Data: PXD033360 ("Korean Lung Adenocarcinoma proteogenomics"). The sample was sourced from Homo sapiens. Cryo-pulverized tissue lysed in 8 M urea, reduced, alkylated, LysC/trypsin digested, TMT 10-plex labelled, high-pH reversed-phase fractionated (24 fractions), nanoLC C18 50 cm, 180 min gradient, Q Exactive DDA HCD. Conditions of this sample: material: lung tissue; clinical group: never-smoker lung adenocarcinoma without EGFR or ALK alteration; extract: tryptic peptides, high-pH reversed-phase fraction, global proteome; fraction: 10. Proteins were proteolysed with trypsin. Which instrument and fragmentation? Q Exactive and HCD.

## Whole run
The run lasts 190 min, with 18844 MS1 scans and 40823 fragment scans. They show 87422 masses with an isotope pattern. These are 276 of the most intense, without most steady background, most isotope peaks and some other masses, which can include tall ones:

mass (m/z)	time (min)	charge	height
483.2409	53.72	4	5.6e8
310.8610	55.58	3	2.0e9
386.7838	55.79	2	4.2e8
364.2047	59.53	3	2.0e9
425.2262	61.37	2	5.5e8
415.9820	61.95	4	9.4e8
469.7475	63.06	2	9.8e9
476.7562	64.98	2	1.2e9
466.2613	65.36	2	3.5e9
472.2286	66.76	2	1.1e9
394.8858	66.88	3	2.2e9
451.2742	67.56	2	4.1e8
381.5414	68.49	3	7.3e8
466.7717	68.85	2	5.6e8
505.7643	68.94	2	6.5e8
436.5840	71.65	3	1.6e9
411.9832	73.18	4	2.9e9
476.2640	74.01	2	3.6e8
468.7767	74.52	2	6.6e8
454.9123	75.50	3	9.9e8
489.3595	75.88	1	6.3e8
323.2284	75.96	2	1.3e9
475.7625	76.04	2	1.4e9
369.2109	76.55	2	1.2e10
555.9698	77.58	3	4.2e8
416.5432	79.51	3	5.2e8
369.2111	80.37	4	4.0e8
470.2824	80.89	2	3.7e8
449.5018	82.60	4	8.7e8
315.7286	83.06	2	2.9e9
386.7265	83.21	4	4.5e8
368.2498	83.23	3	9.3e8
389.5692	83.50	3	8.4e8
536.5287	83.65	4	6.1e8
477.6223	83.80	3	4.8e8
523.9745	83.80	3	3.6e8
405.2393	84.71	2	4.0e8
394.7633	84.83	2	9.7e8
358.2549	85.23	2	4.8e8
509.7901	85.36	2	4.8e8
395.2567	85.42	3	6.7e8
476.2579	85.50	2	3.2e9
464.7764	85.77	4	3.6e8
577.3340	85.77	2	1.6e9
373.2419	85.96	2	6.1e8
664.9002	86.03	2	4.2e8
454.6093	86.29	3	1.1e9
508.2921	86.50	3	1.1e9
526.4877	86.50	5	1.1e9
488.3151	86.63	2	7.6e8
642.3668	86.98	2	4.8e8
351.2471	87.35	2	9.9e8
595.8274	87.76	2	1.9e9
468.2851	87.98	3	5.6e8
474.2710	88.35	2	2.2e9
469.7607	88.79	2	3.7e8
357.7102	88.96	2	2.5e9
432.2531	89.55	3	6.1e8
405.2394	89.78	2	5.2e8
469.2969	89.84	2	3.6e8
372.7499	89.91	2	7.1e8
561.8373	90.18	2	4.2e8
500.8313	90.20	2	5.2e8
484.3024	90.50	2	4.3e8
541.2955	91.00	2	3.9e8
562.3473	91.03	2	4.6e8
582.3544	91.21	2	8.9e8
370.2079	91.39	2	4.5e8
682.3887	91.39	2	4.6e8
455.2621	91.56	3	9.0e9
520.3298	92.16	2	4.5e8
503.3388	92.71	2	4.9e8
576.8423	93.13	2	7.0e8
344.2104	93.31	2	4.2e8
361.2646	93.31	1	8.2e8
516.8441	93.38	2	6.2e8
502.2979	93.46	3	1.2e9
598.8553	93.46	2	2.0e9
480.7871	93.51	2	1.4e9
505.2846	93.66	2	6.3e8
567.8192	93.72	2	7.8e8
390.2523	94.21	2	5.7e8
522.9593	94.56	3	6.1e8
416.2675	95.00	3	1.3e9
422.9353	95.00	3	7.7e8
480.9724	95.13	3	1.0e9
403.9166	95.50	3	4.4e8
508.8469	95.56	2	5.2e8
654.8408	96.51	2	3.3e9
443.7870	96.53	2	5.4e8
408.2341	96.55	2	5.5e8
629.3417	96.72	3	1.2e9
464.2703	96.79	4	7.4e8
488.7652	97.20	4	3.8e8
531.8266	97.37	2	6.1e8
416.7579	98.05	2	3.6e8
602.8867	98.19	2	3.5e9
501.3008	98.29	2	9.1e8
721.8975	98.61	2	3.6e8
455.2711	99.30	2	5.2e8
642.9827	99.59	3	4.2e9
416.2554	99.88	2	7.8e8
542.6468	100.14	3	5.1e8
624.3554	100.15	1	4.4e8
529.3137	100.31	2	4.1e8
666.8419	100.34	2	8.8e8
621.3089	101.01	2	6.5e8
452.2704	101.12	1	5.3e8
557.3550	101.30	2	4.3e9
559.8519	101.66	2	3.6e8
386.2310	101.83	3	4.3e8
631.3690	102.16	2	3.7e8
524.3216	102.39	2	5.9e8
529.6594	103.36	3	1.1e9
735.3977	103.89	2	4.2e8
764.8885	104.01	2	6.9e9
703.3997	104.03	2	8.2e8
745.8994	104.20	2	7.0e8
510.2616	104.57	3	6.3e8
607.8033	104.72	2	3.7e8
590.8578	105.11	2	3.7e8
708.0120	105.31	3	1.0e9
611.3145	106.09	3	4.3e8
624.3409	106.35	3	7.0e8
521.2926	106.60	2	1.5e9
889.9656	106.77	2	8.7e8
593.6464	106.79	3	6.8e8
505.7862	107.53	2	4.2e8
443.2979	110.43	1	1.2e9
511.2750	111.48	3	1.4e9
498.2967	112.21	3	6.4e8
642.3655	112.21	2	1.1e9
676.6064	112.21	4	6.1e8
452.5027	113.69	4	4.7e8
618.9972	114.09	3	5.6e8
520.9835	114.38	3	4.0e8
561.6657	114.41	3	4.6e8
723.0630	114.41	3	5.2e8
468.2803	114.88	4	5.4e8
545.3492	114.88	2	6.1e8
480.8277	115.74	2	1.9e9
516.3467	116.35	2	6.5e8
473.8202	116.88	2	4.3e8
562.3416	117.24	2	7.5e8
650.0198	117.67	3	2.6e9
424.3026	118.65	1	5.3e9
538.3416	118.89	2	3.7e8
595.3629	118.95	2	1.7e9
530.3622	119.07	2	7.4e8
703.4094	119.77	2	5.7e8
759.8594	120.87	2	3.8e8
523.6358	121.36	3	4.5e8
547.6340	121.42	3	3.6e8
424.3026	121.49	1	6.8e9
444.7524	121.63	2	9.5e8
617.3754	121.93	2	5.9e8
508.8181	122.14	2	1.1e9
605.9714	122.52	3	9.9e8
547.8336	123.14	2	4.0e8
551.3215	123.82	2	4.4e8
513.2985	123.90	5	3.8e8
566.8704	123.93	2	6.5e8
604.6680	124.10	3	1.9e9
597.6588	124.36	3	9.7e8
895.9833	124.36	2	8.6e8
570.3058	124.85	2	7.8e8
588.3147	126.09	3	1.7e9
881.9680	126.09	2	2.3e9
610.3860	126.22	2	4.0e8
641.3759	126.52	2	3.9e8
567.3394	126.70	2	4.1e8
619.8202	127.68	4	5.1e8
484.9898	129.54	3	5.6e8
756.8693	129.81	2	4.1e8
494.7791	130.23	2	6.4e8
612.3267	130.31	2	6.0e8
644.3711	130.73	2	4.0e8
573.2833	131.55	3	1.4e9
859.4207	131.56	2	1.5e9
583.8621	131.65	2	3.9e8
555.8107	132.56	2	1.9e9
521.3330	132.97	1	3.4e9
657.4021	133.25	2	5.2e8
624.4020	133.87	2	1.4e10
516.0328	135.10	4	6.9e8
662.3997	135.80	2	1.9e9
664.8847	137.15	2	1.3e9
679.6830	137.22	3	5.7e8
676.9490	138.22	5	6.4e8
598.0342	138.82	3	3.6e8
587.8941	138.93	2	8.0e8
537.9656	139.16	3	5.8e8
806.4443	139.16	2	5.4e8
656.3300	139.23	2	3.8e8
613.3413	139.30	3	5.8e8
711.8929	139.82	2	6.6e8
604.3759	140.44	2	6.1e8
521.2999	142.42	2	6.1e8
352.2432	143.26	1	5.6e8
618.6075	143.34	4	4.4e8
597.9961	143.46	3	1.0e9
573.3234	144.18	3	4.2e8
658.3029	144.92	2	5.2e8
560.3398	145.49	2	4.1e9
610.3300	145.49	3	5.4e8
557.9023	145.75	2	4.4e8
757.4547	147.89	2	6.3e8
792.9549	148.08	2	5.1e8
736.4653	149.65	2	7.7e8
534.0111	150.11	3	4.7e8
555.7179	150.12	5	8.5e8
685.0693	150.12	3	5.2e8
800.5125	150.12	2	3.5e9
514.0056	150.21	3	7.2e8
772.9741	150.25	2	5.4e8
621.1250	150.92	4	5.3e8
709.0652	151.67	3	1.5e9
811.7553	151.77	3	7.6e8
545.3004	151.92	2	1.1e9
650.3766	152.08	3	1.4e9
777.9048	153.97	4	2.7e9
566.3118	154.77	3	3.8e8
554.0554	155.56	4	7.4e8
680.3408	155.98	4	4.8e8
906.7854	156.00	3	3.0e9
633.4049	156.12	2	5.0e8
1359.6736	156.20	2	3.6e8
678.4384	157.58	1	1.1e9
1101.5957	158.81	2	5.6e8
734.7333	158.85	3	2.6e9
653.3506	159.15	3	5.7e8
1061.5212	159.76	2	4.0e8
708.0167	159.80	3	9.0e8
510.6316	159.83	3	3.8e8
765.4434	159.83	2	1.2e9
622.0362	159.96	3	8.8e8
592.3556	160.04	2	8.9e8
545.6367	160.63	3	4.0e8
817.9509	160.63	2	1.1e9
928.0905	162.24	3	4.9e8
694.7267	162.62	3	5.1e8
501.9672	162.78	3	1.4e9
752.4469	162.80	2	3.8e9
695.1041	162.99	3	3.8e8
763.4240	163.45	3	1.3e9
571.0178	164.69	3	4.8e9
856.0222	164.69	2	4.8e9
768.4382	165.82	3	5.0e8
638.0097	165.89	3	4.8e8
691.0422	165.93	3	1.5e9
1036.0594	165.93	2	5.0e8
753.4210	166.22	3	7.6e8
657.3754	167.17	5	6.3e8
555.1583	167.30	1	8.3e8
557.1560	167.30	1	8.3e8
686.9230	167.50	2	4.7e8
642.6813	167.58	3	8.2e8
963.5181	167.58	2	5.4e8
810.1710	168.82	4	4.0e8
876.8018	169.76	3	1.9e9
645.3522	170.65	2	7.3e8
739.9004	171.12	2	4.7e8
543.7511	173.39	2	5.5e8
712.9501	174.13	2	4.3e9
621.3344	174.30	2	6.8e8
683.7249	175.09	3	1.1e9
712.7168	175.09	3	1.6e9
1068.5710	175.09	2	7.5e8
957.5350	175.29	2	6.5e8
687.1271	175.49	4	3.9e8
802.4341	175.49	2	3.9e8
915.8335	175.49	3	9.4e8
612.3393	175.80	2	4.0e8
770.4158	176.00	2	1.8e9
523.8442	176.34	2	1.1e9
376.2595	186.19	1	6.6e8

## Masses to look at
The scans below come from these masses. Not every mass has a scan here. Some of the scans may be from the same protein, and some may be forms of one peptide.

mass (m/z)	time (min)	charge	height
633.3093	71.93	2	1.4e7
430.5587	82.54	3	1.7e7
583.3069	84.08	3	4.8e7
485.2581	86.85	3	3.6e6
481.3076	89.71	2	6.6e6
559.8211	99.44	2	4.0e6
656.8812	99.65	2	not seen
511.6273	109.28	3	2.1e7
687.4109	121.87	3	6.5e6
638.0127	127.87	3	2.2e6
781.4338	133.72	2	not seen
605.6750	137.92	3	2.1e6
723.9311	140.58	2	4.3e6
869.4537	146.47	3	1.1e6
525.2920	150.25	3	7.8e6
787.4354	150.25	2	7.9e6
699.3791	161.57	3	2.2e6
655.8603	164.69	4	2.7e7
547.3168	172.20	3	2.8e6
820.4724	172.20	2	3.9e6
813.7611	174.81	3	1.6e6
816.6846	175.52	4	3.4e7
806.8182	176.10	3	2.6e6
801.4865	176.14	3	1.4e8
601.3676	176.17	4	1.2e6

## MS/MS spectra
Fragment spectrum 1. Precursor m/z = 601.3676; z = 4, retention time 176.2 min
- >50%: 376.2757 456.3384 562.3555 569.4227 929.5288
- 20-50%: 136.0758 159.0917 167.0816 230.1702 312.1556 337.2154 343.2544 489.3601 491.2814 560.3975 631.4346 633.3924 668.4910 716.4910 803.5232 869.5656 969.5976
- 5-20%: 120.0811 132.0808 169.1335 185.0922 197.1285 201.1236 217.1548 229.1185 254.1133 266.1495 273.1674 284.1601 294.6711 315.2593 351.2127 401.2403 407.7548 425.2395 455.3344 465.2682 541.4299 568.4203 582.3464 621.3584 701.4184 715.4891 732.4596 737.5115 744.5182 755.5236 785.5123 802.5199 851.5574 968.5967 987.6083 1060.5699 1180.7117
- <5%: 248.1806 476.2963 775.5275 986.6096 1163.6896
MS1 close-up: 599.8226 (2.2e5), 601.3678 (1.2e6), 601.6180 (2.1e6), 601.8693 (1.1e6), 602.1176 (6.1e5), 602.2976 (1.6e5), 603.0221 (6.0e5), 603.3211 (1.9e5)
Peak annotations: 376.2757 is y(1), 562.3555 is y(2), 633.3924 is y(3), 732.4596 is y(4), 343.2544 is b(1), 456.3384 is b(2), 569.4227 is b(3), 668.4910 is b(4), 755.5236 is b(5), 869.5656 is b(6), 1180.7117 is b(9), 273.1674 is y(2)-NH3 2+, 737.5115 is b(5)-H2O, 851.5574 is b(6)-H2O, 1163.6896 is b(9)-NH3, 315.2593 is a(1), 541.4299 is a(3), 169.1335 is PV-CO internal, 197.1285 is PV internal, 201.1236 is DI-CO internal, 229.1185 is DI internal, 312.1556 is PVD internal, 425.2395 is PVDI internal, 136.0758 is imm(Y), 159.0917 is imm(W), 230.1702 is intact tag
Possible sequences:
#1 [+229.1629]-LLIVSNPVDILTYVAWK[+229.1629] 80%
#2 [+229.1629]-LIIVSNPVDILTYVAWK[+229.1629] 15%

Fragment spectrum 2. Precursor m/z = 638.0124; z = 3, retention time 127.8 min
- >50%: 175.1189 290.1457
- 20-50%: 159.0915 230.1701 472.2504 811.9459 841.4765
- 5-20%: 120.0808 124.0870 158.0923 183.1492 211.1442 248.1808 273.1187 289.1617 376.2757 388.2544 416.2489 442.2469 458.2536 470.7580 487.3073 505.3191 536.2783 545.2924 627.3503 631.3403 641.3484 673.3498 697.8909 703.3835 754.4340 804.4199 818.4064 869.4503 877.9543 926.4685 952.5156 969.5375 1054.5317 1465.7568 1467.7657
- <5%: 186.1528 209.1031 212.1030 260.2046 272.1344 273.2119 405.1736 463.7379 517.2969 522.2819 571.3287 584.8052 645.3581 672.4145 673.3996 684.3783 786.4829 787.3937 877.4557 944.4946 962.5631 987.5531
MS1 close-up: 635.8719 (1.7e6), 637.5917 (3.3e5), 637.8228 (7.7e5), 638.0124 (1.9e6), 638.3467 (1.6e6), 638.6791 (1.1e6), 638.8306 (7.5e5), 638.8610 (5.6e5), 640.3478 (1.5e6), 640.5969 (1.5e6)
Peak annotations: 175.1189 is y(1), 290.1457 is y(2), 405.1736 is y(3), 631.3403 is y(5), 841.4765 is y(7), 969.5375 is y(8), 684.3783 is y(11) 2+, 416.2489 is b(1), 545.2924 is b(2), 673.3498 is b(3), 787.3937 is b(4), 472.2504 is b(5) 2+, 536.2783 is b(6) 2+, 584.8052 is b(7) 2+, 641.3484 is b(8) 2+, 697.8909 is b(9) 2+, 754.4340 is b(10) 2+, 811.9459 is b(11) 2+, 158.0923 is y(1)-NH3, 272.1344 is y(2)-H2O, 273.1187 is y(2)-NH3, 952.5156 is y(8)-NH3, 926.4685 is b(5)-NH3, 463.7379 is b(5)-NH3 2+, 1054.5317 is b(6)-NH3, 388.2544 is a(1), 517.2969 is a(2), 645.3581 is a(3), 183.1492 is PL-CO internal, 211.1442 is PL internal, 159.0915 is imm(W), 230.1701 is intact tag
Possible sequences:
#1 [+229.1629]-WEQNRQPLLLDDR 99%

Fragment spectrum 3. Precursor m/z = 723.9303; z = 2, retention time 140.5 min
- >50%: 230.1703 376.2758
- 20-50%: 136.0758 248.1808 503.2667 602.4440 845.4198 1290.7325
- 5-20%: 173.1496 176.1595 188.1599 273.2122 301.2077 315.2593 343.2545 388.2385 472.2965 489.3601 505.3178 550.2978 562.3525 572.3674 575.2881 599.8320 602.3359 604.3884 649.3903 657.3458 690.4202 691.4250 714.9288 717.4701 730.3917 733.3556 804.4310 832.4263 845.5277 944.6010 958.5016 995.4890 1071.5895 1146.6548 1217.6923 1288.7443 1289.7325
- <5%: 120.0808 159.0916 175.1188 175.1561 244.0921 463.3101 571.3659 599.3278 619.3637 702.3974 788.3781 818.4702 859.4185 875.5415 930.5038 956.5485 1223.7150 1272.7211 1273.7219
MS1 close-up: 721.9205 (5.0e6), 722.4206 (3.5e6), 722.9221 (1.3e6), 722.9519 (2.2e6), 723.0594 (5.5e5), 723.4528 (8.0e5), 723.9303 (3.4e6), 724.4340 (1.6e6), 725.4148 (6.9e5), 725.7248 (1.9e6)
Peak annotations: 376.2758 is y(1), 489.3601 is y(2), 602.4440 is y(3), 717.4701 is y(4), 845.5277 is y(5), 944.6010 is y(6), 1146.6548 is y(8), 301.2077 is b(1), 388.2385 is b(2), 503.2667 is b(3), 602.3359 is b(4), 730.3917 is b(5), 845.4198 is b(6), 958.5016 is b(7), 1071.5895 is b(8), 273.2122 is a(1), 702.3974 is a(5), 930.5038 is a(7), 714.9288 is precursor-H2O 2+, 230.1703 is intact tag
Possible sequences:
#1 [+229.1629]-ASDVQDLLK[+229.1629] 99%

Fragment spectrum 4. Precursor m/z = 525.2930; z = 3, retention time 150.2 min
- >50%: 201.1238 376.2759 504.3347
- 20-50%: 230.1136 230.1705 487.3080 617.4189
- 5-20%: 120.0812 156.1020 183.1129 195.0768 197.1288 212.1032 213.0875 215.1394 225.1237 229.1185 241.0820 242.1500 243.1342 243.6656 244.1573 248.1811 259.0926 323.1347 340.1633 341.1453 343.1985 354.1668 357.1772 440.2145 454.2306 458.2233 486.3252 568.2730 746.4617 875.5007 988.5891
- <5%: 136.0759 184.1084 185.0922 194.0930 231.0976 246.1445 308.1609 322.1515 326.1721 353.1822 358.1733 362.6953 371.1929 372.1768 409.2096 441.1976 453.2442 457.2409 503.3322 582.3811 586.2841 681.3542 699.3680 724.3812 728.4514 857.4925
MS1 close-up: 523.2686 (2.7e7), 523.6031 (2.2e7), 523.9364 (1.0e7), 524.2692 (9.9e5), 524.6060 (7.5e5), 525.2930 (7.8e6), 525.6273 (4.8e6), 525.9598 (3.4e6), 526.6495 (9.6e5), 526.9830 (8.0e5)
Peak annotations: 376.2759 is y(1), 504.3347 is y(2), 617.4189 is y(3), 746.4617 is y(4), 875.5007 is y(5), 988.5891 is y(6), 229.1185 is b(2), 357.1772 is b(3), 458.2233 is b(4), 586.2841 is b(5), 699.3680 is b(6), 486.3252 is y(2)-H2O, 487.3080 is y(2)-NH3, 244.1573 is y(2)-NH3 2+, 728.4514 is y(4)-H2O, 857.4925 is y(5)-H2O, 440.2145 is b(4)-H2O, 441.1976 is b(4)-NH3, 568.2730 is b(5)-H2O, 681.3542 is b(6)-H2O, 201.1238 is a(2), 212.1032 is QT-H2O internal, 215.1394 is LE-CO internal, 225.1237 is LE-H2O internal, 230.1136 is QT internal, 231.0976 is EE-CO internal, 241.0820 is EE-H2O internal, 242.1500 is LQ internal, 243.1342 is LE internal, 259.0926 is EE internal, 340.1633 is QTQ-H2O internal, 343.1985 is LQT internal, 353.1822 is QLE-H2O internal, 354.1668 is LEE-H2O internal, 358.1733 is QTQ internal, 371.1929 is QLE internal, 372.1768 is LEE internal, 230.1705 is intact tag
Possible sequences:
#1 DLQTQLEELQK[+229.1629] 99%

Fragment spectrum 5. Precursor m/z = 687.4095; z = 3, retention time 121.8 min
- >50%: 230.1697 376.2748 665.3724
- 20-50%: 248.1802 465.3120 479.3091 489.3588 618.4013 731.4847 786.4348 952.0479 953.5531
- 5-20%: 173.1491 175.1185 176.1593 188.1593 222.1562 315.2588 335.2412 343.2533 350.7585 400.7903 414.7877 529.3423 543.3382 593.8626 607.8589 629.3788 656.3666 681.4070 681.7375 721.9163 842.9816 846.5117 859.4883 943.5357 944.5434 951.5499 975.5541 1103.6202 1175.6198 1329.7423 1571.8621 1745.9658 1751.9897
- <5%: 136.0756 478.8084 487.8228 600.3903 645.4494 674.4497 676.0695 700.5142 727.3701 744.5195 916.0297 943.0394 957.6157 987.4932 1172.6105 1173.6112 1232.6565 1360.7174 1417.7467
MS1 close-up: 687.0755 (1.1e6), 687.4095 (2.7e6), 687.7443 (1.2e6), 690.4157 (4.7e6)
Peak annotations: 376.2748 is y(1), 489.3588 is y(2), 618.4013 is y(3), 731.4847 is y(4), 846.5117 is y(5), 975.5541 is y(6), 1103.6202 is y(7), 1232.6565 is y(8), 1360.7174 is y(9), 859.4883 is y(10) 2+, 343.2533 is b(1), 700.5142 is b(2), 350.7585 is b(2) 2+, 414.7877 is b(3) 2+, 957.6157 is b(4), 479.3091 is b(4) 2+, 543.3382 is b(5) 2+, 607.8589 is b(6) 2+, 1329.7423 is b(7), 665.3724 is b(7) 2+, 721.9163 is b(8) 2+, 1571.8621 is b(9), 786.4348 is b(9) 2+, 842.9816 is b(10) 2+, 600.3903 is y(3)-H2O, 656.3666 is b(7)-H2O 2+, 315.2588 is a(1), 681.4070 is precursor-H2O 3+, 681.7375 is precursor-NH3 3+, 230.1697 is intact tag
Possible sequences:
#1 [+229.1629]-IK[+229.1629]QEQEDLELK[+229.1629] 99%

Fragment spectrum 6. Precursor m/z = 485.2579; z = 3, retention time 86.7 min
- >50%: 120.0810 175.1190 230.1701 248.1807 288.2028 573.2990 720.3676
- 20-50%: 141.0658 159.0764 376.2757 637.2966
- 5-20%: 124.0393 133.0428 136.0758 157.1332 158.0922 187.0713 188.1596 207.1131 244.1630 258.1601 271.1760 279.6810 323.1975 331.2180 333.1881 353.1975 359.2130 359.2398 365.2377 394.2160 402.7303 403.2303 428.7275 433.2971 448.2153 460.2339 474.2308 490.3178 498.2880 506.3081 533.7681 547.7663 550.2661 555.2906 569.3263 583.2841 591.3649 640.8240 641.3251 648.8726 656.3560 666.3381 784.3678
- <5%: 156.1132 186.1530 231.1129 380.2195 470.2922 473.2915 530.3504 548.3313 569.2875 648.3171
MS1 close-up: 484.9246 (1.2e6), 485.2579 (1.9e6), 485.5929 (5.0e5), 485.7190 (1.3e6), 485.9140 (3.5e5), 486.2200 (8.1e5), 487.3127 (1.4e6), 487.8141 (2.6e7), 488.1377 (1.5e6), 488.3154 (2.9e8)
Peak annotations: 175.1190 is y(1), 288.2028 is y(2), 359.2398 is y(3), 506.3081 is y(4), 666.3381 is y(5), 258.1601 is b(2) 2+, 394.2160 is b(5) 2+, 474.2308 is b(6) 2+, 547.7663 is b(7) 2+, 583.2841 is b(8) 2+, 158.0922 is y(1)-NH3, 271.1760 is y(2)-NH3, 498.2880 is b(2)-NH3, 569.3263 is b(3)-NH3, 656.3560 is b(4)-NH3, 120.0810 is imm(F), 133.0428 is imm(C(cam)), 230.1701 is intact tag
Possible sequences:
#1 [+229.1629]-REASNC[+57.0215]FAIR via the M+1 peak 99%

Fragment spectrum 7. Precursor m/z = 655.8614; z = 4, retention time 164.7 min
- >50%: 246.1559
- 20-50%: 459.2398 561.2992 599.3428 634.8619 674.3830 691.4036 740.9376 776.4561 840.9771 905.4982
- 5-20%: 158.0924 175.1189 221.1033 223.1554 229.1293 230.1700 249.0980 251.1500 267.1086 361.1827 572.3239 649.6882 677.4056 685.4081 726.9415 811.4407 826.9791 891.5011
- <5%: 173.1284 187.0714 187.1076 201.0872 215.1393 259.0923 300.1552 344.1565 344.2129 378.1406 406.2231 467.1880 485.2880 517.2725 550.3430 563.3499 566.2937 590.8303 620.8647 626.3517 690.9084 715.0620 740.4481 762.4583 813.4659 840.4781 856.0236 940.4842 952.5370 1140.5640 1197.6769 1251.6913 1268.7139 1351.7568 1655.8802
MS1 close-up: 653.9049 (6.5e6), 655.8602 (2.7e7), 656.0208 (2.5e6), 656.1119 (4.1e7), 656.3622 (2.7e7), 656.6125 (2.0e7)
Peak annotations: 175.1189 is y(1), 246.1559 is y(2), 361.1827 is y(3), 561.2992 is y(5), 674.3830 is y(6), 811.4407 is y(7), 406.2231 is y(7) 2+, 940.4842 is y(8), 1140.5640 is y(10), 344.2129 is b(1), 459.2398 is b(2), 572.3239 is b(3), 685.4081 is b(4), 813.4659 is b(5), 485.2880 is b(6) 2+, 1197.6769 is b(8), 599.3428 is b(8) 2+, 1268.7139 is b(9), 634.8619 is b(9) 2+, 691.4036 is b(10) 2+, 740.9376 is b(11) 2+, 776.4561 is b(12) 2+, 840.9771 is b(13) 2+, 905.4982 is b(14) 2+, 649.6882 is b(15) 3+, 158.0924 is y(1)-NH3, 229.1293 is y(2)-NH3, 344.1565 is y(3)-NH3, 952.5370 is b(6)-NH3, 590.8303 is b(8)-NH3 2+, 1251.6913 is b(9)-NH3, 626.3517 is b(9)-NH3 2+, 187.0714 is DA internal, 201.0872 is AE internal, 215.1393 is LT internal, 223.1554 is HL-CO internal, 249.0980 is EH-H2O internal, 251.1500 is HL internal, 259.0923 is EE internal, 267.1086 is EH internal, 300.1552 is LDA internal, 467.1880 is AEEH internal, 230.1700 is intact tag
Possible sequences:
#1 [+229.1629]-NDLLQRLDALVAEEHLTVDAR 99%

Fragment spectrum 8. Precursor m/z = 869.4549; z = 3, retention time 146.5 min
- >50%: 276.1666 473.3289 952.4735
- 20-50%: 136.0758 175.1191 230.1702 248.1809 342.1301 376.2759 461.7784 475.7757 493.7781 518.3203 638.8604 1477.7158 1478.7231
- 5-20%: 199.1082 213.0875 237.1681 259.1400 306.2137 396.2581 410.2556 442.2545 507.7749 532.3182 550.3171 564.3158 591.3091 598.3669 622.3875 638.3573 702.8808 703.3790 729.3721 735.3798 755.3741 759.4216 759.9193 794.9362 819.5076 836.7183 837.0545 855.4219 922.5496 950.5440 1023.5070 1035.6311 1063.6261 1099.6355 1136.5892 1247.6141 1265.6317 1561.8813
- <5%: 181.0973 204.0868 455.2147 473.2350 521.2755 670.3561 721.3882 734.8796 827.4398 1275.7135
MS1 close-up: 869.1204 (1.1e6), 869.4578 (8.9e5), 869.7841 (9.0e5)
Peak annotations: 175.1191 is y(1), 276.1666 is y(2), 591.3091 is y(5), 855.4219 is y(7), 952.4735 is y(8), 1023.5070 is y(9), 1136.5892 is y(10), 1265.6317 is y(11), 1477.7158 is y(13), 442.2545 is b(6) 2+, 507.7749 is b(7) 2+, 564.3158 is b(8) 2+, 670.3561 is b(10) 2+, 734.8796 is b(11) 2+, 259.1400 is y(2)-NH3, 622.3875 is b(4)-NH3, 819.5076 is b(6)-CH4SO, 950.5440 is b(7)-CH4SO, 1063.6261 is b(8)-CH4SO, 1275.7135 is b(10)-CH4SO, 342.1301 is PDE internal, 455.2147 is IPDE internal, 136.0758 is imm(Y), 230.1702 is intact tag, 735.3798 is b(11) 2+ 13C, 1478.7231 is y(13) 13C
Possible sequences:
#1 [+229.1629]-GRPVPM[+15.9949]MIPDELAPTYSLDTR via the M+2 peak 85%
#2 [+229.1629]-GRPVP[+15.9949]MMIPDELAPTYSLDTR via the M+2 peak 5%
#3 [+229.1629]-GRPVPMM[+15.9949]IPDELAPTYSLDTR via the M+2 peak 5%

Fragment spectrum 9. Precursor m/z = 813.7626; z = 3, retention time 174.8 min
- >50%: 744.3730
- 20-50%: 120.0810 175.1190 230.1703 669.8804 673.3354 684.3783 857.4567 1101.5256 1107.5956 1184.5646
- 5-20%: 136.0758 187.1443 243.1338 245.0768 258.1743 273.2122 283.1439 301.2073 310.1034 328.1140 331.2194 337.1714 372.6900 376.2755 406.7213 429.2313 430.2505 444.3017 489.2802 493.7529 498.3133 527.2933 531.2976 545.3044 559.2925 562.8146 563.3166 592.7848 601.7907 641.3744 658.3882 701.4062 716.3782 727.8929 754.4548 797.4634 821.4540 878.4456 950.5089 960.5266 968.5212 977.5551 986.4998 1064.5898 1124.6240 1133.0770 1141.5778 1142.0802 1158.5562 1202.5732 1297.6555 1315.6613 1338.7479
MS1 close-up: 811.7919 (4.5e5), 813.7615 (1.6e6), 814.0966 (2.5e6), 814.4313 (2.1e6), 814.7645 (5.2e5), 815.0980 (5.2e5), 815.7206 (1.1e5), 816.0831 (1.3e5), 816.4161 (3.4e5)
Peak annotations: 175.1190 is y(1), 331.2194 is y(2), 444.3017 is y(3), 258.1743 is y(4) 2+, 701.4062 is y(6), 977.5551 is y(8), 489.2802 is y(8) 2+, 1124.6240 is y(9), 562.8146 is y(9) 2+, 1338.7479 is y(11), 669.8804 is y(11) 2+, 301.2073 is b(1), 430.2505 is b(2), 559.2925 is b(3), 673.3354 is b(4), 744.3730 is b(5), 857.4567 is b(6), 986.4998 is b(7), 1101.5256 is b(8), 1202.5732 is b(9), 1315.6613 is b(10), 1133.0770 is b(18) 2+, 498.3133 is y(4)-NH3, 684.3783 is y(6)-NH3, 797.4634 is y(7)-NH3, 960.5266 is y(8)-NH3, 1107.5956 is y(9)-NH3, 1184.5646 is b(9)-H2O, 1297.6555 is b(10)-H2O, 273.2122 is a(1), 531.2976 is a(3), 716.3782 is a(5), 243.1338 is IE internal, 245.0768 is ED internal, 120.0810 is imm(F), 136.0758 is imm(Y), 230.1703 is intact tag, 563.3166 is y(9) 2+ 13C
Possible sequences:
#1 [+229.1629]-AEENAIEDTIFYLGEALRR 99%

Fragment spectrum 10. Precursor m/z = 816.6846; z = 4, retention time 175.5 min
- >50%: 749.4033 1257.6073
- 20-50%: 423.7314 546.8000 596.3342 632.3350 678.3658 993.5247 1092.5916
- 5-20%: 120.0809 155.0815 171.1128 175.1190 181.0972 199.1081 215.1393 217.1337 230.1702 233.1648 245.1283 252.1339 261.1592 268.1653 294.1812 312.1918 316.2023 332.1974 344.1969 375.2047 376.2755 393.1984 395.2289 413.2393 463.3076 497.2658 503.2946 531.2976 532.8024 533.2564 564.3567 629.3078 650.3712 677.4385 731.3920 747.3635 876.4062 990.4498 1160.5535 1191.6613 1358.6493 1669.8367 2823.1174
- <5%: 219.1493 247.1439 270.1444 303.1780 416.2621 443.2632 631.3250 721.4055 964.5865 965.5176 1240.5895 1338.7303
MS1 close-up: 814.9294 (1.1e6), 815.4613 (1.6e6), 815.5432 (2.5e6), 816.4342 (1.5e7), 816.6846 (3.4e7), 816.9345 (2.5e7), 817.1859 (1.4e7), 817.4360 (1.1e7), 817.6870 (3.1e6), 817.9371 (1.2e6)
Peak annotations: 175.1190 is y(1), 303.1780 is y(2), 416.2621 is y(3), 503.2946 is y(4), 632.3350 is y(5), 747.3635 is y(6), 876.4062 is y(7), 990.4498 is y(8), 1160.5535 is y(10), 1257.6073 is y(11), 629.3078 is y(11) 2+, 1358.6493 is y(12), 1669.8367 is y(15), 531.2976 is b(3), 678.3658 is b(4), 749.4033 is b(5), 993.5247 is b(7), 1092.5916 is b(8), 1191.6613 is b(9), 1338.7303 is b(10), 1240.5895 is y(11)-NH3, 731.3920 is b(5)-H2O, 650.3712 is a(4), 721.4055 is a(5), 155.0815 is PG internal, 171.1128 is GL internal, 181.0972 is PT-H2O internal, 199.1081 is PT internal, 215.1393 is TI internal, 217.1337 is PF-CO internal, 219.1493 is FV-CO internal, 233.1648 is FI-CO internal, 245.1283 is PF internal, 247.1439 is FV internal, 252.1339 is APT-H2O internal, 261.1592 is FI internal, 268.1653 is PGL internal, 270.1444 is APT internal, 294.1812 is PTI-H2O internal, 312.1918 is PTI internal, 332.1974 is FIA internal, 344.1969 is PFV internal, 413.2393 is PTIT internal, 443.2632 is PFVV internal, 120.0809 is imm(F), 230.1702 is intact tag
Possible sequences:
#1 [+229.1629]-TAEFAPFVVFIAAPTITPGLNEDESLQR via the M+1 peak 99%

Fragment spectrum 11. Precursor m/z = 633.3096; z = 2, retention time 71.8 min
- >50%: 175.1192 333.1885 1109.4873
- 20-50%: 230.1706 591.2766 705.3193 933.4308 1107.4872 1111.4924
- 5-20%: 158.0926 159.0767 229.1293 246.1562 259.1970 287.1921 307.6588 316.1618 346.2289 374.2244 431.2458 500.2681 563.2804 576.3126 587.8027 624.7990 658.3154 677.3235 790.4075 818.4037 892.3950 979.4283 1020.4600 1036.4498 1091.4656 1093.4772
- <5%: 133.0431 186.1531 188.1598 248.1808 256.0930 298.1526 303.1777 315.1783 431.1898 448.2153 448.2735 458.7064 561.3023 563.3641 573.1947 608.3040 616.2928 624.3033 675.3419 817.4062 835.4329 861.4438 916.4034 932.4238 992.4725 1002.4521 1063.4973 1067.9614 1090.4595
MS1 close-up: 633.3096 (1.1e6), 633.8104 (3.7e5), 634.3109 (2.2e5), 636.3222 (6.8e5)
Peak annotations: 175.1192 is y(1), 246.1562 is y(2), 333.1885 is y(3), 448.2153 is y(4), 561.3023 is y(5), 675.3419 is y(6), 892.3950 is y(8), 979.4283 is y(9), 287.1921 is b(1), 374.2244 is b(2), 431.2458 is b(3), 591.2766 is b(4), 705.3193 is b(5), 818.4037 is b(6), 933.4308 is b(7), 1020.4600 is b(8), 158.0926 is y(1)-NH3, 229.1293 is y(2)-NH3, 315.1783 is y(3)-H2O, 316.1618 is y(3)-NH3, 431.1898 is y(4)-NH3, 658.3154 is y(6)-NH3, 916.4034 is b(7)-NH3, 1002.4521 is b(8)-H2O, 259.1970 is a(1), 346.2289 is a(2), 563.2804 is a(4), 677.3235 is a(5), 790.4075 is a(6), 992.4725 is a(8), 624.3033 is precursor-H2O 2+, 624.7990 is precursor-NH3 2+, 159.0767 is SA internal, 133.0431 is imm(C(cam)), 230.1706 is intact tag
Possible sequences:
#1 [+229.1629]-GSGC[+57.0215]NLDSAR 99%

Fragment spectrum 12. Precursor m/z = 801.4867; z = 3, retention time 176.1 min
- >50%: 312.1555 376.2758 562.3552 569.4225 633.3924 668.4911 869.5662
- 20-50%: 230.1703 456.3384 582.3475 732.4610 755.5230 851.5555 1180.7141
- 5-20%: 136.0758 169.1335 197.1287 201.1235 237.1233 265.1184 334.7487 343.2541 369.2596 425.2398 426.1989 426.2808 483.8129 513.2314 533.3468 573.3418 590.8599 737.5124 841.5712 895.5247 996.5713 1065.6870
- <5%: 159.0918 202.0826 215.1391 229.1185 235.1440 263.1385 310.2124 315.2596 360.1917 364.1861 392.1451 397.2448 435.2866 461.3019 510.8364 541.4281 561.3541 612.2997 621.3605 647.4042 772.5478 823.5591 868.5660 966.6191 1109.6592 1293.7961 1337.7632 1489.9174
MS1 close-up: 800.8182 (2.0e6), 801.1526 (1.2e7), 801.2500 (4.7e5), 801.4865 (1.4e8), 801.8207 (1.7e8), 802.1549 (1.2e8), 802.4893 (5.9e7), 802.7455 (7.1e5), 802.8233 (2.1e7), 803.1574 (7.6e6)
Peak annotations: 376.2758 is y(1), 562.3552 is y(2), 633.3924 is y(3), 732.4610 is y(4), 895.5247 is y(5), 996.5713 is y(6), 1109.6592 is y(7), 1337.7632 is y(9), 343.2541 is b(1), 456.3384 is b(2), 569.4225 is b(3), 668.4911 is b(4), 755.5230 is b(5), 869.5662 is b(6), 966.6191 is b(7), 1065.6870 is b(8), 1180.7141 is b(9), 1293.7961 is b(10), 737.5124 is b(5)-H2O, 851.5555 is b(6)-H2O, 1489.9174 is b(12)-H2O, 315.2596 is a(1), 541.4281 is a(3), 841.5712 is a(6), 169.1335 is PV-CO internal, 197.1287 is PV internal, 201.1235 is DI-CO internal, 202.0826 is SN internal, 215.1391 is LT internal, 229.1185 is DI internal, 235.1440 is YV-CO internal, 237.1233 is TY-CO internal, 263.1385 is YV internal, 265.1184 is TY internal, 312.1555 is PVD internal, 364.1861 is TYV internal, 425.2398 is PVDI internal, 426.1989 is NPVD internal, 136.0758 is imm(Y), 159.0918 is imm(W), 230.1703 is intact tag
Possible sequences:
#1 [+229.1629]-LLIVSNPVDILTYVAWK[+229.1629] 80%
#2 [+229.1629]-LIIVSNPVDILTYVAWK[+229.1629] 15%

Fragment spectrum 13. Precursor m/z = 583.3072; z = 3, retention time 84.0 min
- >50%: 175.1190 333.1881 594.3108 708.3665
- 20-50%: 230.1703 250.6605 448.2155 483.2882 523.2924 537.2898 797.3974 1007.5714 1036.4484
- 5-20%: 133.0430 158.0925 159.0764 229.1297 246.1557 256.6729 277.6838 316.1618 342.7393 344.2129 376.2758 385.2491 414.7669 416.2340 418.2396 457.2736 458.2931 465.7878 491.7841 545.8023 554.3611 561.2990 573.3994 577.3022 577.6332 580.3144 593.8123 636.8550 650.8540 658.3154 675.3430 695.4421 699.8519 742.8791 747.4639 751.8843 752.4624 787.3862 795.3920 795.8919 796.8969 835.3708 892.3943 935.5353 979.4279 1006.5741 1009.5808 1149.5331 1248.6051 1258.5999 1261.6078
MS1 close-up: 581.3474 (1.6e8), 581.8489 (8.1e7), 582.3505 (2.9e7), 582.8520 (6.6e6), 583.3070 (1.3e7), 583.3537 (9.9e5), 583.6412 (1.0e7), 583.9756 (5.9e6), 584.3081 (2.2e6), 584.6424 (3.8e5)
Relative to scan 11, this peptide measures about 482.30 Da heavier. The peaks in common include that scan's y(1), y(2), y(3), y(4), y(5), y(6), y(8) and y(9).
Peak annotations: 175.1190 is y(1), 246.1557 is y(2), 333.1881 is y(3), 448.2155 is y(4), 561.2990 is y(5), 675.3430 is y(6), 835.3708 is y(7), 892.3943 is y(8), 979.4279 is y(9), 1036.4484 is y(10), 1149.5331 is y(11), 1248.6051 is y(12), 344.2129 is b(1), 250.6605 is b(2) 2+, 385.2491 is b(5) 2+, 457.2736 is b(7) 2+, 537.2898 is b(8) 2+, 594.3108 is b(9) 2+, 650.8540 is b(10) 2+, 708.3665 is b(11) 2+, 751.8843 is b(12) 2+, 158.0925 is y(1)-NH3, 229.1297 is y(2)-NH3, 316.1618 is y(3)-NH3, 658.3154 is y(6)-NH3, 483.2882 is b(2)-NH3, 695.4421 is b(4)-NH3, 752.4624 is b(5)-NH3, 699.8519 is b(11)-NH3 2+, 742.8791 is b(12)-H2O 2+, 577.3022 is precursor-H2O 3+, 577.6332 is precursor-NH3 3+, 159.0764 is SA internal, 133.0430 is imm(C(cam)), 230.1703 is intact tag
Possible sequences:
#1 [+229.1629]-NRVIGSGC[+57.0215]NLDSAR 99%

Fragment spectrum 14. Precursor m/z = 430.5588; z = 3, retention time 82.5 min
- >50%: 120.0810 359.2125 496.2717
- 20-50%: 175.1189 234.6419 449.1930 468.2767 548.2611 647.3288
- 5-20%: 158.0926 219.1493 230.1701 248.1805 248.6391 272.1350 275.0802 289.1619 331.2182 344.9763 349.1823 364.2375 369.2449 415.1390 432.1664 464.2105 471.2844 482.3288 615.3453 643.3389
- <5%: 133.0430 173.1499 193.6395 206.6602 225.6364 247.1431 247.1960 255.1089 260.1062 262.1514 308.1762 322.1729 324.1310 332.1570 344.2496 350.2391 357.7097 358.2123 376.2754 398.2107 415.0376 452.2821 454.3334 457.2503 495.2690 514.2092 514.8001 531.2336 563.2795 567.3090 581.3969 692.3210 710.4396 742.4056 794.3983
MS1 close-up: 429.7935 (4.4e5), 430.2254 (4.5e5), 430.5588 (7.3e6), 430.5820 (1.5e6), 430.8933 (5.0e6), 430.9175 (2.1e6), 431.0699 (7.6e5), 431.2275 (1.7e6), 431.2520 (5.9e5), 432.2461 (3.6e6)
Peak annotations: 175.1189 is y(1), 289.1619 is y(2), 449.1930 is y(3), 548.2611 is y(4), 647.3288 is y(5), 794.3983 is y(6), 359.2125 is b(1), 496.2717 is b(2), 248.6391 is b(2) 2+, 643.3389 is b(3), 322.1729 is b(3) 2+, 742.4056 is b(4), 158.0926 is y(1)-NH3, 272.1350 is y(2)-NH3, 432.1664 is y(3)-NH3, 531.2336 is y(4)-NH3, 331.2182 is a(1), 468.2767 is a(2), 615.3453 is a(3), 219.1493 is FV-CO internal, 247.1431 is FV internal, 260.1062 is VC[+57.0215] internal, 275.0802 is C[+57.0215]N internal, 120.0810 is imm(F), 133.0430 is imm(C(cam)), 230.1701 is intact tag
Possible sequences:
#1 [+229.1629]-EHFVVC[+57.0215]NR 99%

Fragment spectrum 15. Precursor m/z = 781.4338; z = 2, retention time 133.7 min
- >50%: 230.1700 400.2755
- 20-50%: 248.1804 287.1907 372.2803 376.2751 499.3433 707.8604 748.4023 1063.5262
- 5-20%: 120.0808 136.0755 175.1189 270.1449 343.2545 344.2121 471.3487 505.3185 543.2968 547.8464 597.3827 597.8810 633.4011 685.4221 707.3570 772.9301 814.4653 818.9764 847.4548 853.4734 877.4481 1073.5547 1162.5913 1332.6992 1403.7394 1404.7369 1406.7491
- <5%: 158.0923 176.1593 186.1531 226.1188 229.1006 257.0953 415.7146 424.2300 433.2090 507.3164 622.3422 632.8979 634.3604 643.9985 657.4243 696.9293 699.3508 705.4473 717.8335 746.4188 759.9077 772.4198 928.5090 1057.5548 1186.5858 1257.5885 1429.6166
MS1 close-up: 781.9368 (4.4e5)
Peak annotations: 376.2751 is y(1), 505.3185 is y(2), 634.3604 is y(3), 748.4023 is y(4), 877.4481 is y(5), 1063.5262 is y(6), 1162.5913 is y(7), 287.1907 is b(1), 400.2755 is b(2), 499.3433 is b(3), 685.4221 is b(4), 814.4653 is b(5), 928.5090 is b(6), 1057.5548 is b(7), 1186.5858 is b(8), 372.2803 is a(2), 471.3487 is a(3), 657.4243 is a(4), 230.1700 is intact tag
Possible sequences:
#1 [+229.1629]-GLVWENEEK[+229.1629] 99%

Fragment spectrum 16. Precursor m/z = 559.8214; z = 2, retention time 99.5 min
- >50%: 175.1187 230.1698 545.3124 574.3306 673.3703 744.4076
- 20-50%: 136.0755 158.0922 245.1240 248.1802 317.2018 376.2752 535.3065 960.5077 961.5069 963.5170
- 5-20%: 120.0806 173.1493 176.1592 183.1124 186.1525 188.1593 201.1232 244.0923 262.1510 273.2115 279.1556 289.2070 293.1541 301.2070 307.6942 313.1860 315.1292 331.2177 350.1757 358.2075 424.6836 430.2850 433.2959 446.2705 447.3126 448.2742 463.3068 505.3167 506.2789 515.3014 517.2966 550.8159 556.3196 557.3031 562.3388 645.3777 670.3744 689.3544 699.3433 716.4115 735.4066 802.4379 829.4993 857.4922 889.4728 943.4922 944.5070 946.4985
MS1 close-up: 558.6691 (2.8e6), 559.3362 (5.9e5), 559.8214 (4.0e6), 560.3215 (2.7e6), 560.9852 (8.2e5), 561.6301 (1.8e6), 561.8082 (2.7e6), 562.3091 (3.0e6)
Peak annotations: 175.1187 is y(1), 262.1510 is y(2), 446.2705 is y(4), 574.3306 is y(5), 689.3544 is y(6), 802.4379 is y(7), 317.2018 is b(1), 430.2850 is b(2), 545.3124 is b(3), 673.3703 is b(4), 744.4076 is b(5), 857.4922 is b(6), 158.0922 is y(1)-NH3, 245.1240 is y(2)-NH3, 358.2075 is y(3)-NH3, 556.3196 is y(5)-H2O, 557.3031 is y(5)-NH3, 279.1556 is y(5)-NH3 2+, 289.2070 is a(1), 645.3777 is a(4), 716.4115 is a(5), 829.4993 is a(6), 550.8159 is precursor-H2O 2+, 183.1124 is IS-H2O internal, 201.1232 is IS internal, 244.0923 is DQ internal, 313.1860 is QAI internal, 315.1292 is DQA internal, 230.1698 is intact tag
Possible sequences:
#1 [+229.1629]-SLDQAISR 99%

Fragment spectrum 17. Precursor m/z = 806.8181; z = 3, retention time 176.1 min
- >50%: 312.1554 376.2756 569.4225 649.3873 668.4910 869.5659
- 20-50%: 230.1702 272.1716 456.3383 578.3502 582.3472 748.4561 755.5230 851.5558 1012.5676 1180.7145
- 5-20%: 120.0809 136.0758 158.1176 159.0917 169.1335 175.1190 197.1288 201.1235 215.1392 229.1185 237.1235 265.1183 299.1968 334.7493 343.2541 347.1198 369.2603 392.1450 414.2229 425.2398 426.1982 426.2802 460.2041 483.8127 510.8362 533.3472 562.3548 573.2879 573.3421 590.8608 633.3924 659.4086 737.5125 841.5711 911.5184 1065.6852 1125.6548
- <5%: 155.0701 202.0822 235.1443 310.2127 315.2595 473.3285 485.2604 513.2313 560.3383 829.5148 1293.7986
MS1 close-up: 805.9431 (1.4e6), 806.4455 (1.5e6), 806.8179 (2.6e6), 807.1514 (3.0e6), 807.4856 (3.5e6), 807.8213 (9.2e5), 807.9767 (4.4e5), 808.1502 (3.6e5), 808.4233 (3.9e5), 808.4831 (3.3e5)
Peak annotations: 376.2756 is y(1), 578.3502 is y(2), 649.3873 is y(3), 748.4561 is y(4), 911.5184 is y(5), 1012.5676 is y(6), 1125.6548 is y(7), 343.2541 is b(1), 456.3383 is b(2), 569.4225 is b(3), 668.4910 is b(4), 755.5230 is b(5), 869.5659 is b(6), 1065.6852 is b(8), 1180.7145 is b(9), 1293.7986 is b(10), 560.3383 is y(2)-H2O, 737.5125 is b(5)-H2O, 851.5558 is b(6)-H2O, 315.2595 is a(1), 841.5711 is a(6), 169.1335 is PV-CO internal, 197.1288 is PV internal, 201.1235 is DI-CO internal, 202.0822 is SN internal, 215.1392 is LT internal, 229.1185 is DI internal, 237.1235 is TY-CO internal, 265.1183 is TY internal, 312.1554 is PVD internal, 425.2398 is PVDI internal, 426.1982 is NPVD internal, 136.0758 is imm(Y), 159.0917 is imm(W), 230.1702 is intact tag
Possible sequences:
#1 [+229.1629]-LLIVSNPVDILTYVAW[+15.9949]K[+229.1629] 60%
#2 [+229.1629]-LIIVSNPVDILTYVAW[+15.9949]K[+229.1629] 15%
#3 other 25%

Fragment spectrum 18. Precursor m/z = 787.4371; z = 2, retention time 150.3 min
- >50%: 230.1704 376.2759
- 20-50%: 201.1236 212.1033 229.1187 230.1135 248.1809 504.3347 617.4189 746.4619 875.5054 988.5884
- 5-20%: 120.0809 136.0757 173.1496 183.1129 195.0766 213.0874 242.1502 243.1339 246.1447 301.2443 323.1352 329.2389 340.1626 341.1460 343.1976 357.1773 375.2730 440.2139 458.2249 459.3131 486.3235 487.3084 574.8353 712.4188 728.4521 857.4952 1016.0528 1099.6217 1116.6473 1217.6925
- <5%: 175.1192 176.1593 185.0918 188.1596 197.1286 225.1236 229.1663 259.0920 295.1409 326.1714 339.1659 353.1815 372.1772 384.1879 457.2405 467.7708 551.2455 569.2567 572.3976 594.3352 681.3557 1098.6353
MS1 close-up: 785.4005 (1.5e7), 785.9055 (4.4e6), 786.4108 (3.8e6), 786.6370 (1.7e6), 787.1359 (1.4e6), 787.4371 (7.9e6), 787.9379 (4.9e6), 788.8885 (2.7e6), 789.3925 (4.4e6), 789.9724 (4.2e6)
The same neutral mass as scan 4, at another charge and at about the same time. Recurring here: that scan's b(3), b(4), y(1), y(2), y(3), y(4), y(5) and y(6).
Peak annotations: 376.2759 is y(1), 504.3347 is y(2), 617.4189 is y(3), 746.4619 is y(4), 875.5054 is y(5), 988.5884 is y(6), 1116.6473 is y(7), 1217.6925 is y(8), 229.1187 is b(2), 357.1773 is b(3), 458.2249 is b(4), 486.3235 is y(2)-H2O, 487.3084 is y(2)-NH3, 728.4521 is y(4)-H2O, 857.4952 is y(5)-H2O, 1098.6353 is y(7)-H2O, 1099.6217 is y(7)-NH3, 339.1659 is b(3)-H2O, 440.2139 is b(4)-H2O, 569.2567 is b(5)-NH3, 681.3557 is b(6)-H2O, 201.1236 is a(2), 212.1033 is QT-H2O internal, 225.1236 is LE-H2O internal, 230.1135 is QT internal, 242.1502 is LQ internal, 243.1339 is LE internal, 259.0920 is EE internal, 343.1976 is LQT internal, 372.1772 is LEE internal, 230.1704 is intact tag
Possible sequences:
#1 DLQTQLEELQK[+229.1629] 99%

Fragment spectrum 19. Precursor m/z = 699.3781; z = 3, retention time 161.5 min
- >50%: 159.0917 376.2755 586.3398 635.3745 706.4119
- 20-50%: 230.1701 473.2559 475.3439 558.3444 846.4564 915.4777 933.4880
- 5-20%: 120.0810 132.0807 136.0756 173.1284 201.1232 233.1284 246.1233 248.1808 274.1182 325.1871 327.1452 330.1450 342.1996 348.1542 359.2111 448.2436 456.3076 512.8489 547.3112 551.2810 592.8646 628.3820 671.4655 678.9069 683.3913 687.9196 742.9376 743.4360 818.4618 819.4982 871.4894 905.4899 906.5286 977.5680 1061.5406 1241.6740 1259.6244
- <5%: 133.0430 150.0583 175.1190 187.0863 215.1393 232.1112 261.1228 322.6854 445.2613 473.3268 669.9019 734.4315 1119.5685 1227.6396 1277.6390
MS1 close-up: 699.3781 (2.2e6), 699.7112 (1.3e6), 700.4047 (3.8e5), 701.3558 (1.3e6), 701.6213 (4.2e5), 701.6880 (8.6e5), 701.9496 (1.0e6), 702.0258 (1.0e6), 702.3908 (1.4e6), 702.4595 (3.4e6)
Peak annotations: 376.2755 is y(1), 475.3439 is y(2), 635.3745 is y(3), 706.4119 is y(4), 819.4982 is y(5), 906.5286 is y(6), 977.5680 is y(7), 359.2111 is b(1), 473.2559 is b(2), 586.3398 is b(3), 683.3913 is b(4), 846.4564 is b(5), 933.4880 is b(6), 1119.5685 is b(7), 1277.6390 is b(9), 915.4777 is b(6)-H2O, 1259.6244 is b(9)-H2O, 445.2613 is a(2), 558.3444 is a(3), 818.4618 is a(5), 905.4899 is a(6), 173.1284 is SL-CO internal, 201.1232 is SL internal, 233.1284 is PY-CO internal, 246.1233 is SW-CO internal, 261.1228 is PY internal, 274.1182 is SW internal, 325.1871 is NIP internal, 330.1450 is PYS-H2O internal, 348.1542 is PYS internal, 133.0430 is imm(C(cam)), 136.0756 is imm(Y), 159.0917 is imm(W), 230.1701 is intact tag
Possible sequences:
#1 [+229.1629]-ENIPYSWASLAC[+57.0215]VK[+229.1629] 99%

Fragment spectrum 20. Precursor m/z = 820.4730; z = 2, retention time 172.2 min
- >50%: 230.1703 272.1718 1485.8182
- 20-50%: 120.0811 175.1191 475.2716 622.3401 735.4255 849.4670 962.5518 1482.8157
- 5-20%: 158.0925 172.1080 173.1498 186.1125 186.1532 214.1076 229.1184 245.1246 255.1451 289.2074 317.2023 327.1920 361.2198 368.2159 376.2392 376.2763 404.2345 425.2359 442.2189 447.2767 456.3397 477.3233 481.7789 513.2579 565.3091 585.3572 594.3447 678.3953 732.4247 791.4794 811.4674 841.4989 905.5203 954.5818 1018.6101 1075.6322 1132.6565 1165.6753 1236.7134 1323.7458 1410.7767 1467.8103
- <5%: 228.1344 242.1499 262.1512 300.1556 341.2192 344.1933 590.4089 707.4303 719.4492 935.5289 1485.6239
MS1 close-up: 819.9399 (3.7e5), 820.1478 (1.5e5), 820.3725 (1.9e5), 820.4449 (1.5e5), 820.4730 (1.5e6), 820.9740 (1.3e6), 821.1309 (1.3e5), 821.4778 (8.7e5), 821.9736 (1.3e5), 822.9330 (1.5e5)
Peak annotations: 175.1191 is y(1), 262.1512 is y(2), 361.2198 is y(3), 565.3091 is y(5), 678.3953 is y(6), 791.4794 is y(7), 905.5203 is y(8), 1018.6101 is y(9), 1165.6753 is y(10), 1236.7134 is y(11), 1323.7458 is y(12), 317.2023 is b(1), 404.2345 is b(2), 475.2716 is b(3), 622.3401 is b(4), 735.4255 is b(5), 849.4670 is b(6), 962.5518 is b(7), 1075.6322 is b(8), 1132.6565 is b(9), 158.0925 is y(1)-NH3, 245.1246 is y(2)-NH3, 344.1933 is y(3)-NH3, 289.2074 is a(1), 376.2392 is a(2), 447.2767 is a(3), 594.3447 is a(4), 707.4303 is a(5), 811.4674 is precursor-H2O 2+, 228.1344 is LN internal, 341.2192 is LNL internal, 120.0811 is imm(F), 230.1703 is intact tag
Possible sequences:
#1 [+229.1629]-SSAFLNLIGFVSR 99%

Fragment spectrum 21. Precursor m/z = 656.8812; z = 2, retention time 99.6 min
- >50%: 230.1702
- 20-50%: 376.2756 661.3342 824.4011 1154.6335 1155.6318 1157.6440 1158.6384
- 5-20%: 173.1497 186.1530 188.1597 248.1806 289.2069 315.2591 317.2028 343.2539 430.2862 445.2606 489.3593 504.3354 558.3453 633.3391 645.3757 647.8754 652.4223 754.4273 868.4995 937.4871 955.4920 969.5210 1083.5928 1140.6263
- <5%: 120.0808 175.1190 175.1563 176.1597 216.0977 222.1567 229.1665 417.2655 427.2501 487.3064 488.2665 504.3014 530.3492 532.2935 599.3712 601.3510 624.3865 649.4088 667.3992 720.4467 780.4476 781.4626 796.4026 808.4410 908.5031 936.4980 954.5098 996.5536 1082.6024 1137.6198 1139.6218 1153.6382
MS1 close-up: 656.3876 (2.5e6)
Peak annotations: 376.2756 is y(1), 489.3593 is y(2), 652.4223 is y(3), 781.4626 is y(4), 868.4995 is y(5), 996.5536 is y(6), 317.2028 is b(1), 445.2606 is b(2), 532.2935 is b(3), 661.3342 is b(4), 824.4011 is b(5), 937.4871 is b(6), 427.2501 is b(2)-H2O, 289.2069 is a(1), 417.2655 is a(2), 504.3014 is a(3), 633.3391 is a(4), 796.4026 is a(5), 647.8754 is precursor-H2O 2+, 230.1702 is intact tag
Possible sequences:
#1 [+229.1629]-SQSEYLK[+229.1629] 99%

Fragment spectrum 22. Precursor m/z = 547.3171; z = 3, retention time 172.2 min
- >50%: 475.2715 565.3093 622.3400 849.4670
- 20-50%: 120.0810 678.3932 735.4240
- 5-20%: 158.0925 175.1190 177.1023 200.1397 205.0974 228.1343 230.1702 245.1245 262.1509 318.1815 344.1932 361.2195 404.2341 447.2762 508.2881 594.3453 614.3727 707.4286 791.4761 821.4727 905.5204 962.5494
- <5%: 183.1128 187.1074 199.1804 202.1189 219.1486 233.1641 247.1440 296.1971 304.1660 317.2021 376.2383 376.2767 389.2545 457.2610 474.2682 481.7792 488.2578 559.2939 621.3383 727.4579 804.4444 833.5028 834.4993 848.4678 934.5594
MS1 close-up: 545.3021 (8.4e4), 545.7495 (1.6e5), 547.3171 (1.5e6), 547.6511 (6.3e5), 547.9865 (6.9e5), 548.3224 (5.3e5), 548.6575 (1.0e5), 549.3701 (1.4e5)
Same neutral mass as scan 20, at another charge and at about the same time. The peaks in common include scan 20's b(7), y(1), y(2), y(3), y(5), y(6), y(7) and y(8).
Peak annotations: 175.1190 is y(1), 262.1509 is y(2), 361.2195 is y(3), 508.2881 is y(4), 565.3093 is y(5), 678.3932 is y(6), 791.4761 is y(7), 905.5204 is y(8), 317.2021 is b(1), 404.2341 is b(2), 475.2715 is b(3), 622.3400 is b(4), 735.4240 is b(5), 849.4670 is b(6), 962.5494 is b(7), 158.0925 is y(1)-NH3, 245.1245 is y(2)-NH3, 344.1932 is y(3)-NH3, 457.2610 is b(3)-H2O, 376.2383 is a(2), 447.2762 is a(3), 594.3453 is a(4), 707.4286 is a(5), 821.4727 is a(6), 934.5594 is a(7), 177.1023 is GF-CO internal, 187.1074 is VS internal, 200.1397 is LN-CO internal, 205.0974 is GF internal, 219.1486 is FV-CO internal, 228.1343 is LN internal, 247.1440 is FV internal, 304.1660 is GFV internal, 318.1815 is IGF internal, 120.0810 is imm(F), 230.1702 is intact tag
Possible sequences:
#1 [+229.1629]-SSAFLNLIGFVSR 99%

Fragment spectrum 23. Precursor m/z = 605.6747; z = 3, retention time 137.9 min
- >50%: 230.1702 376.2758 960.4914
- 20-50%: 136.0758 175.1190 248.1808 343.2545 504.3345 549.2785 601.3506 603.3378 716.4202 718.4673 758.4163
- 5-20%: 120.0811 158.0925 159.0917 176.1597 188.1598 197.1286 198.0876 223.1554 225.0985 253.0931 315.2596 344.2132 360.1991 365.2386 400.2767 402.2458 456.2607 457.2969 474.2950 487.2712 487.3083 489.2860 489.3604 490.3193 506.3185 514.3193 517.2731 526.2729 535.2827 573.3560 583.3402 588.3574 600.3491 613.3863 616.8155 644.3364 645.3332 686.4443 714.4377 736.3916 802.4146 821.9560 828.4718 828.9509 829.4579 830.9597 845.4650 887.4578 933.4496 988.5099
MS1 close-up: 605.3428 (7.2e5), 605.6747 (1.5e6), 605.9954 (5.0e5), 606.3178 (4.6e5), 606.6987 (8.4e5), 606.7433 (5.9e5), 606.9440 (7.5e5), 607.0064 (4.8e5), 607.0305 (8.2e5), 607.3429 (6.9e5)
Peak annotations: 376.2758 is y(1), 504.3345 is y(2), 718.4673 is y(4), 343.2545 is b(1), 474.2950 is b(2), 603.3378 is b(3), 716.4202 is b(4), 845.4650 is b(5), 960.4914 is b(6), 549.2785 is b(7) 2+, 487.3083 is y(2)-NH3, 588.3574 is y(3)-NH3, 315.2596 is a(1), 230.1702 is intact tag
Possible sequences:
#1 [+229.1629]-IMELEDHITQK[+229.1629] 99%

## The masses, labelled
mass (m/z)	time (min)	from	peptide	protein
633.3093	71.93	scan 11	[+229.1629]-GSGC[+57.0215]NLDSAR	LDHA (or a close relative)
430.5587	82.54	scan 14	[+229.1629]-EHFVVC[+57.0215]NR	SMU1
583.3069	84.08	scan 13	[+229.1629]-NRVIGSGC[+57.0215]NLDSAR	LDHA (or a close relative)
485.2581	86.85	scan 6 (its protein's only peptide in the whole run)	[+229.1629]-REASNC[+57.0215]FAIR via the M+1 peak	ITM2B (rests on one peptide)
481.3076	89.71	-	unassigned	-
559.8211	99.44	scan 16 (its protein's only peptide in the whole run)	[+229.1629]-SLDQAISR	CYFIP2 (rests on one peptide)
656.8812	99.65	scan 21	[+229.1629]-SQSEYLK[+229.1629]	GOLGA4
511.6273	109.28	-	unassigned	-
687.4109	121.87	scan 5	[+229.1629]-IK[+229.1629]QEQEDLELK[+229.1629]	GOLGA4
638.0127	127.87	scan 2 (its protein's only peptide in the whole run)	[+229.1629]-WEQNRQPLLLDDR	NEO1 (rests on one peptide)
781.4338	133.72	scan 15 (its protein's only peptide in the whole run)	[+229.1629]-GLVWENEEK[+229.1629]	IRF4 (rests on one peptide)
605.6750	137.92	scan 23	[+229.1629]-IMELEDHITQK[+229.1629]	GOLGA4
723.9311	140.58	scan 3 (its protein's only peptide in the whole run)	[+229.1629]-ASDVQDLLK[+229.1629]	CALHM6 (rests on one peptide)
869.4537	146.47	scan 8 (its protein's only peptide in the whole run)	[+229.1629]-GRPVPM[+15.9949]MIPDELAPTYSLDTR via the M+2 peak (site uncertain)	EML2 (rests on one peptide)
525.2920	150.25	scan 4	DLQTQLEELQK[+229.1629]	GOLGA4
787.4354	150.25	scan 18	DLQTQLEELQK[+229.1629]	GOLGA4
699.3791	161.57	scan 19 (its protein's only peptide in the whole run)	[+229.1629]-ENIPYSWASLAC[+57.0215]VK[+229.1629]	RHPN2 (or a close relative) (rests on one peptide)
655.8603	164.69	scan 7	[+229.1629]-NDLLQRLDALVAEEHLTVDAR	NUDT5
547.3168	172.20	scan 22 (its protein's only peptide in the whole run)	[+229.1629]-SSAFLNLIGFVSR	BLVRA (rests on one peptide)
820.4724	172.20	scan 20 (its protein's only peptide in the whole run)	[+229.1629]-SSAFLNLIGFVSR	BLVRA (rests on one peptide)
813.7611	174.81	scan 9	[+229.1629]-AEENAIEDTIFYLGEALRR	TSG101
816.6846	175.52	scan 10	[+229.1629]-TAEFAPFVVFIAAPTITPGLNEDESLQR via the M+1 peak	CASK
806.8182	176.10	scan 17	[+229.1629]-LLIVSNPVDILTYVAW[+15.9949]K[+229.1629] (uncertain)	LDHA (or a close relative), if the peptide is right
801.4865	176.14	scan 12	[+229.1629]-LLIVSNPVDILTYVAWK[+229.1629] (I or L uncertain)	LDHA (or a close relative)
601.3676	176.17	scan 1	[+229.1629]-LLIVSNPVDILTYVAWK[+229.1629] (I or L uncertain)	LDHA (or a close relative)

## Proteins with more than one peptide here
- Scans 1, 11, 12 and 13: 3 peptides of L-lactate dehydrogenase A chain (LDHA, P00338). These scans cover residues 133-149 and 156-169 of its 332 residues. Each could also come from a close relative. Scan 17 may belong here too.
- Scans 4, 5, 18, 21 and 23: 4 peptides of Golgin subfamily A member 4 (GOLGA4, Q13439). These scans cover residues 518-524, 1527-1537, 1979-1989 and 2076-2086 of its 2230 residues.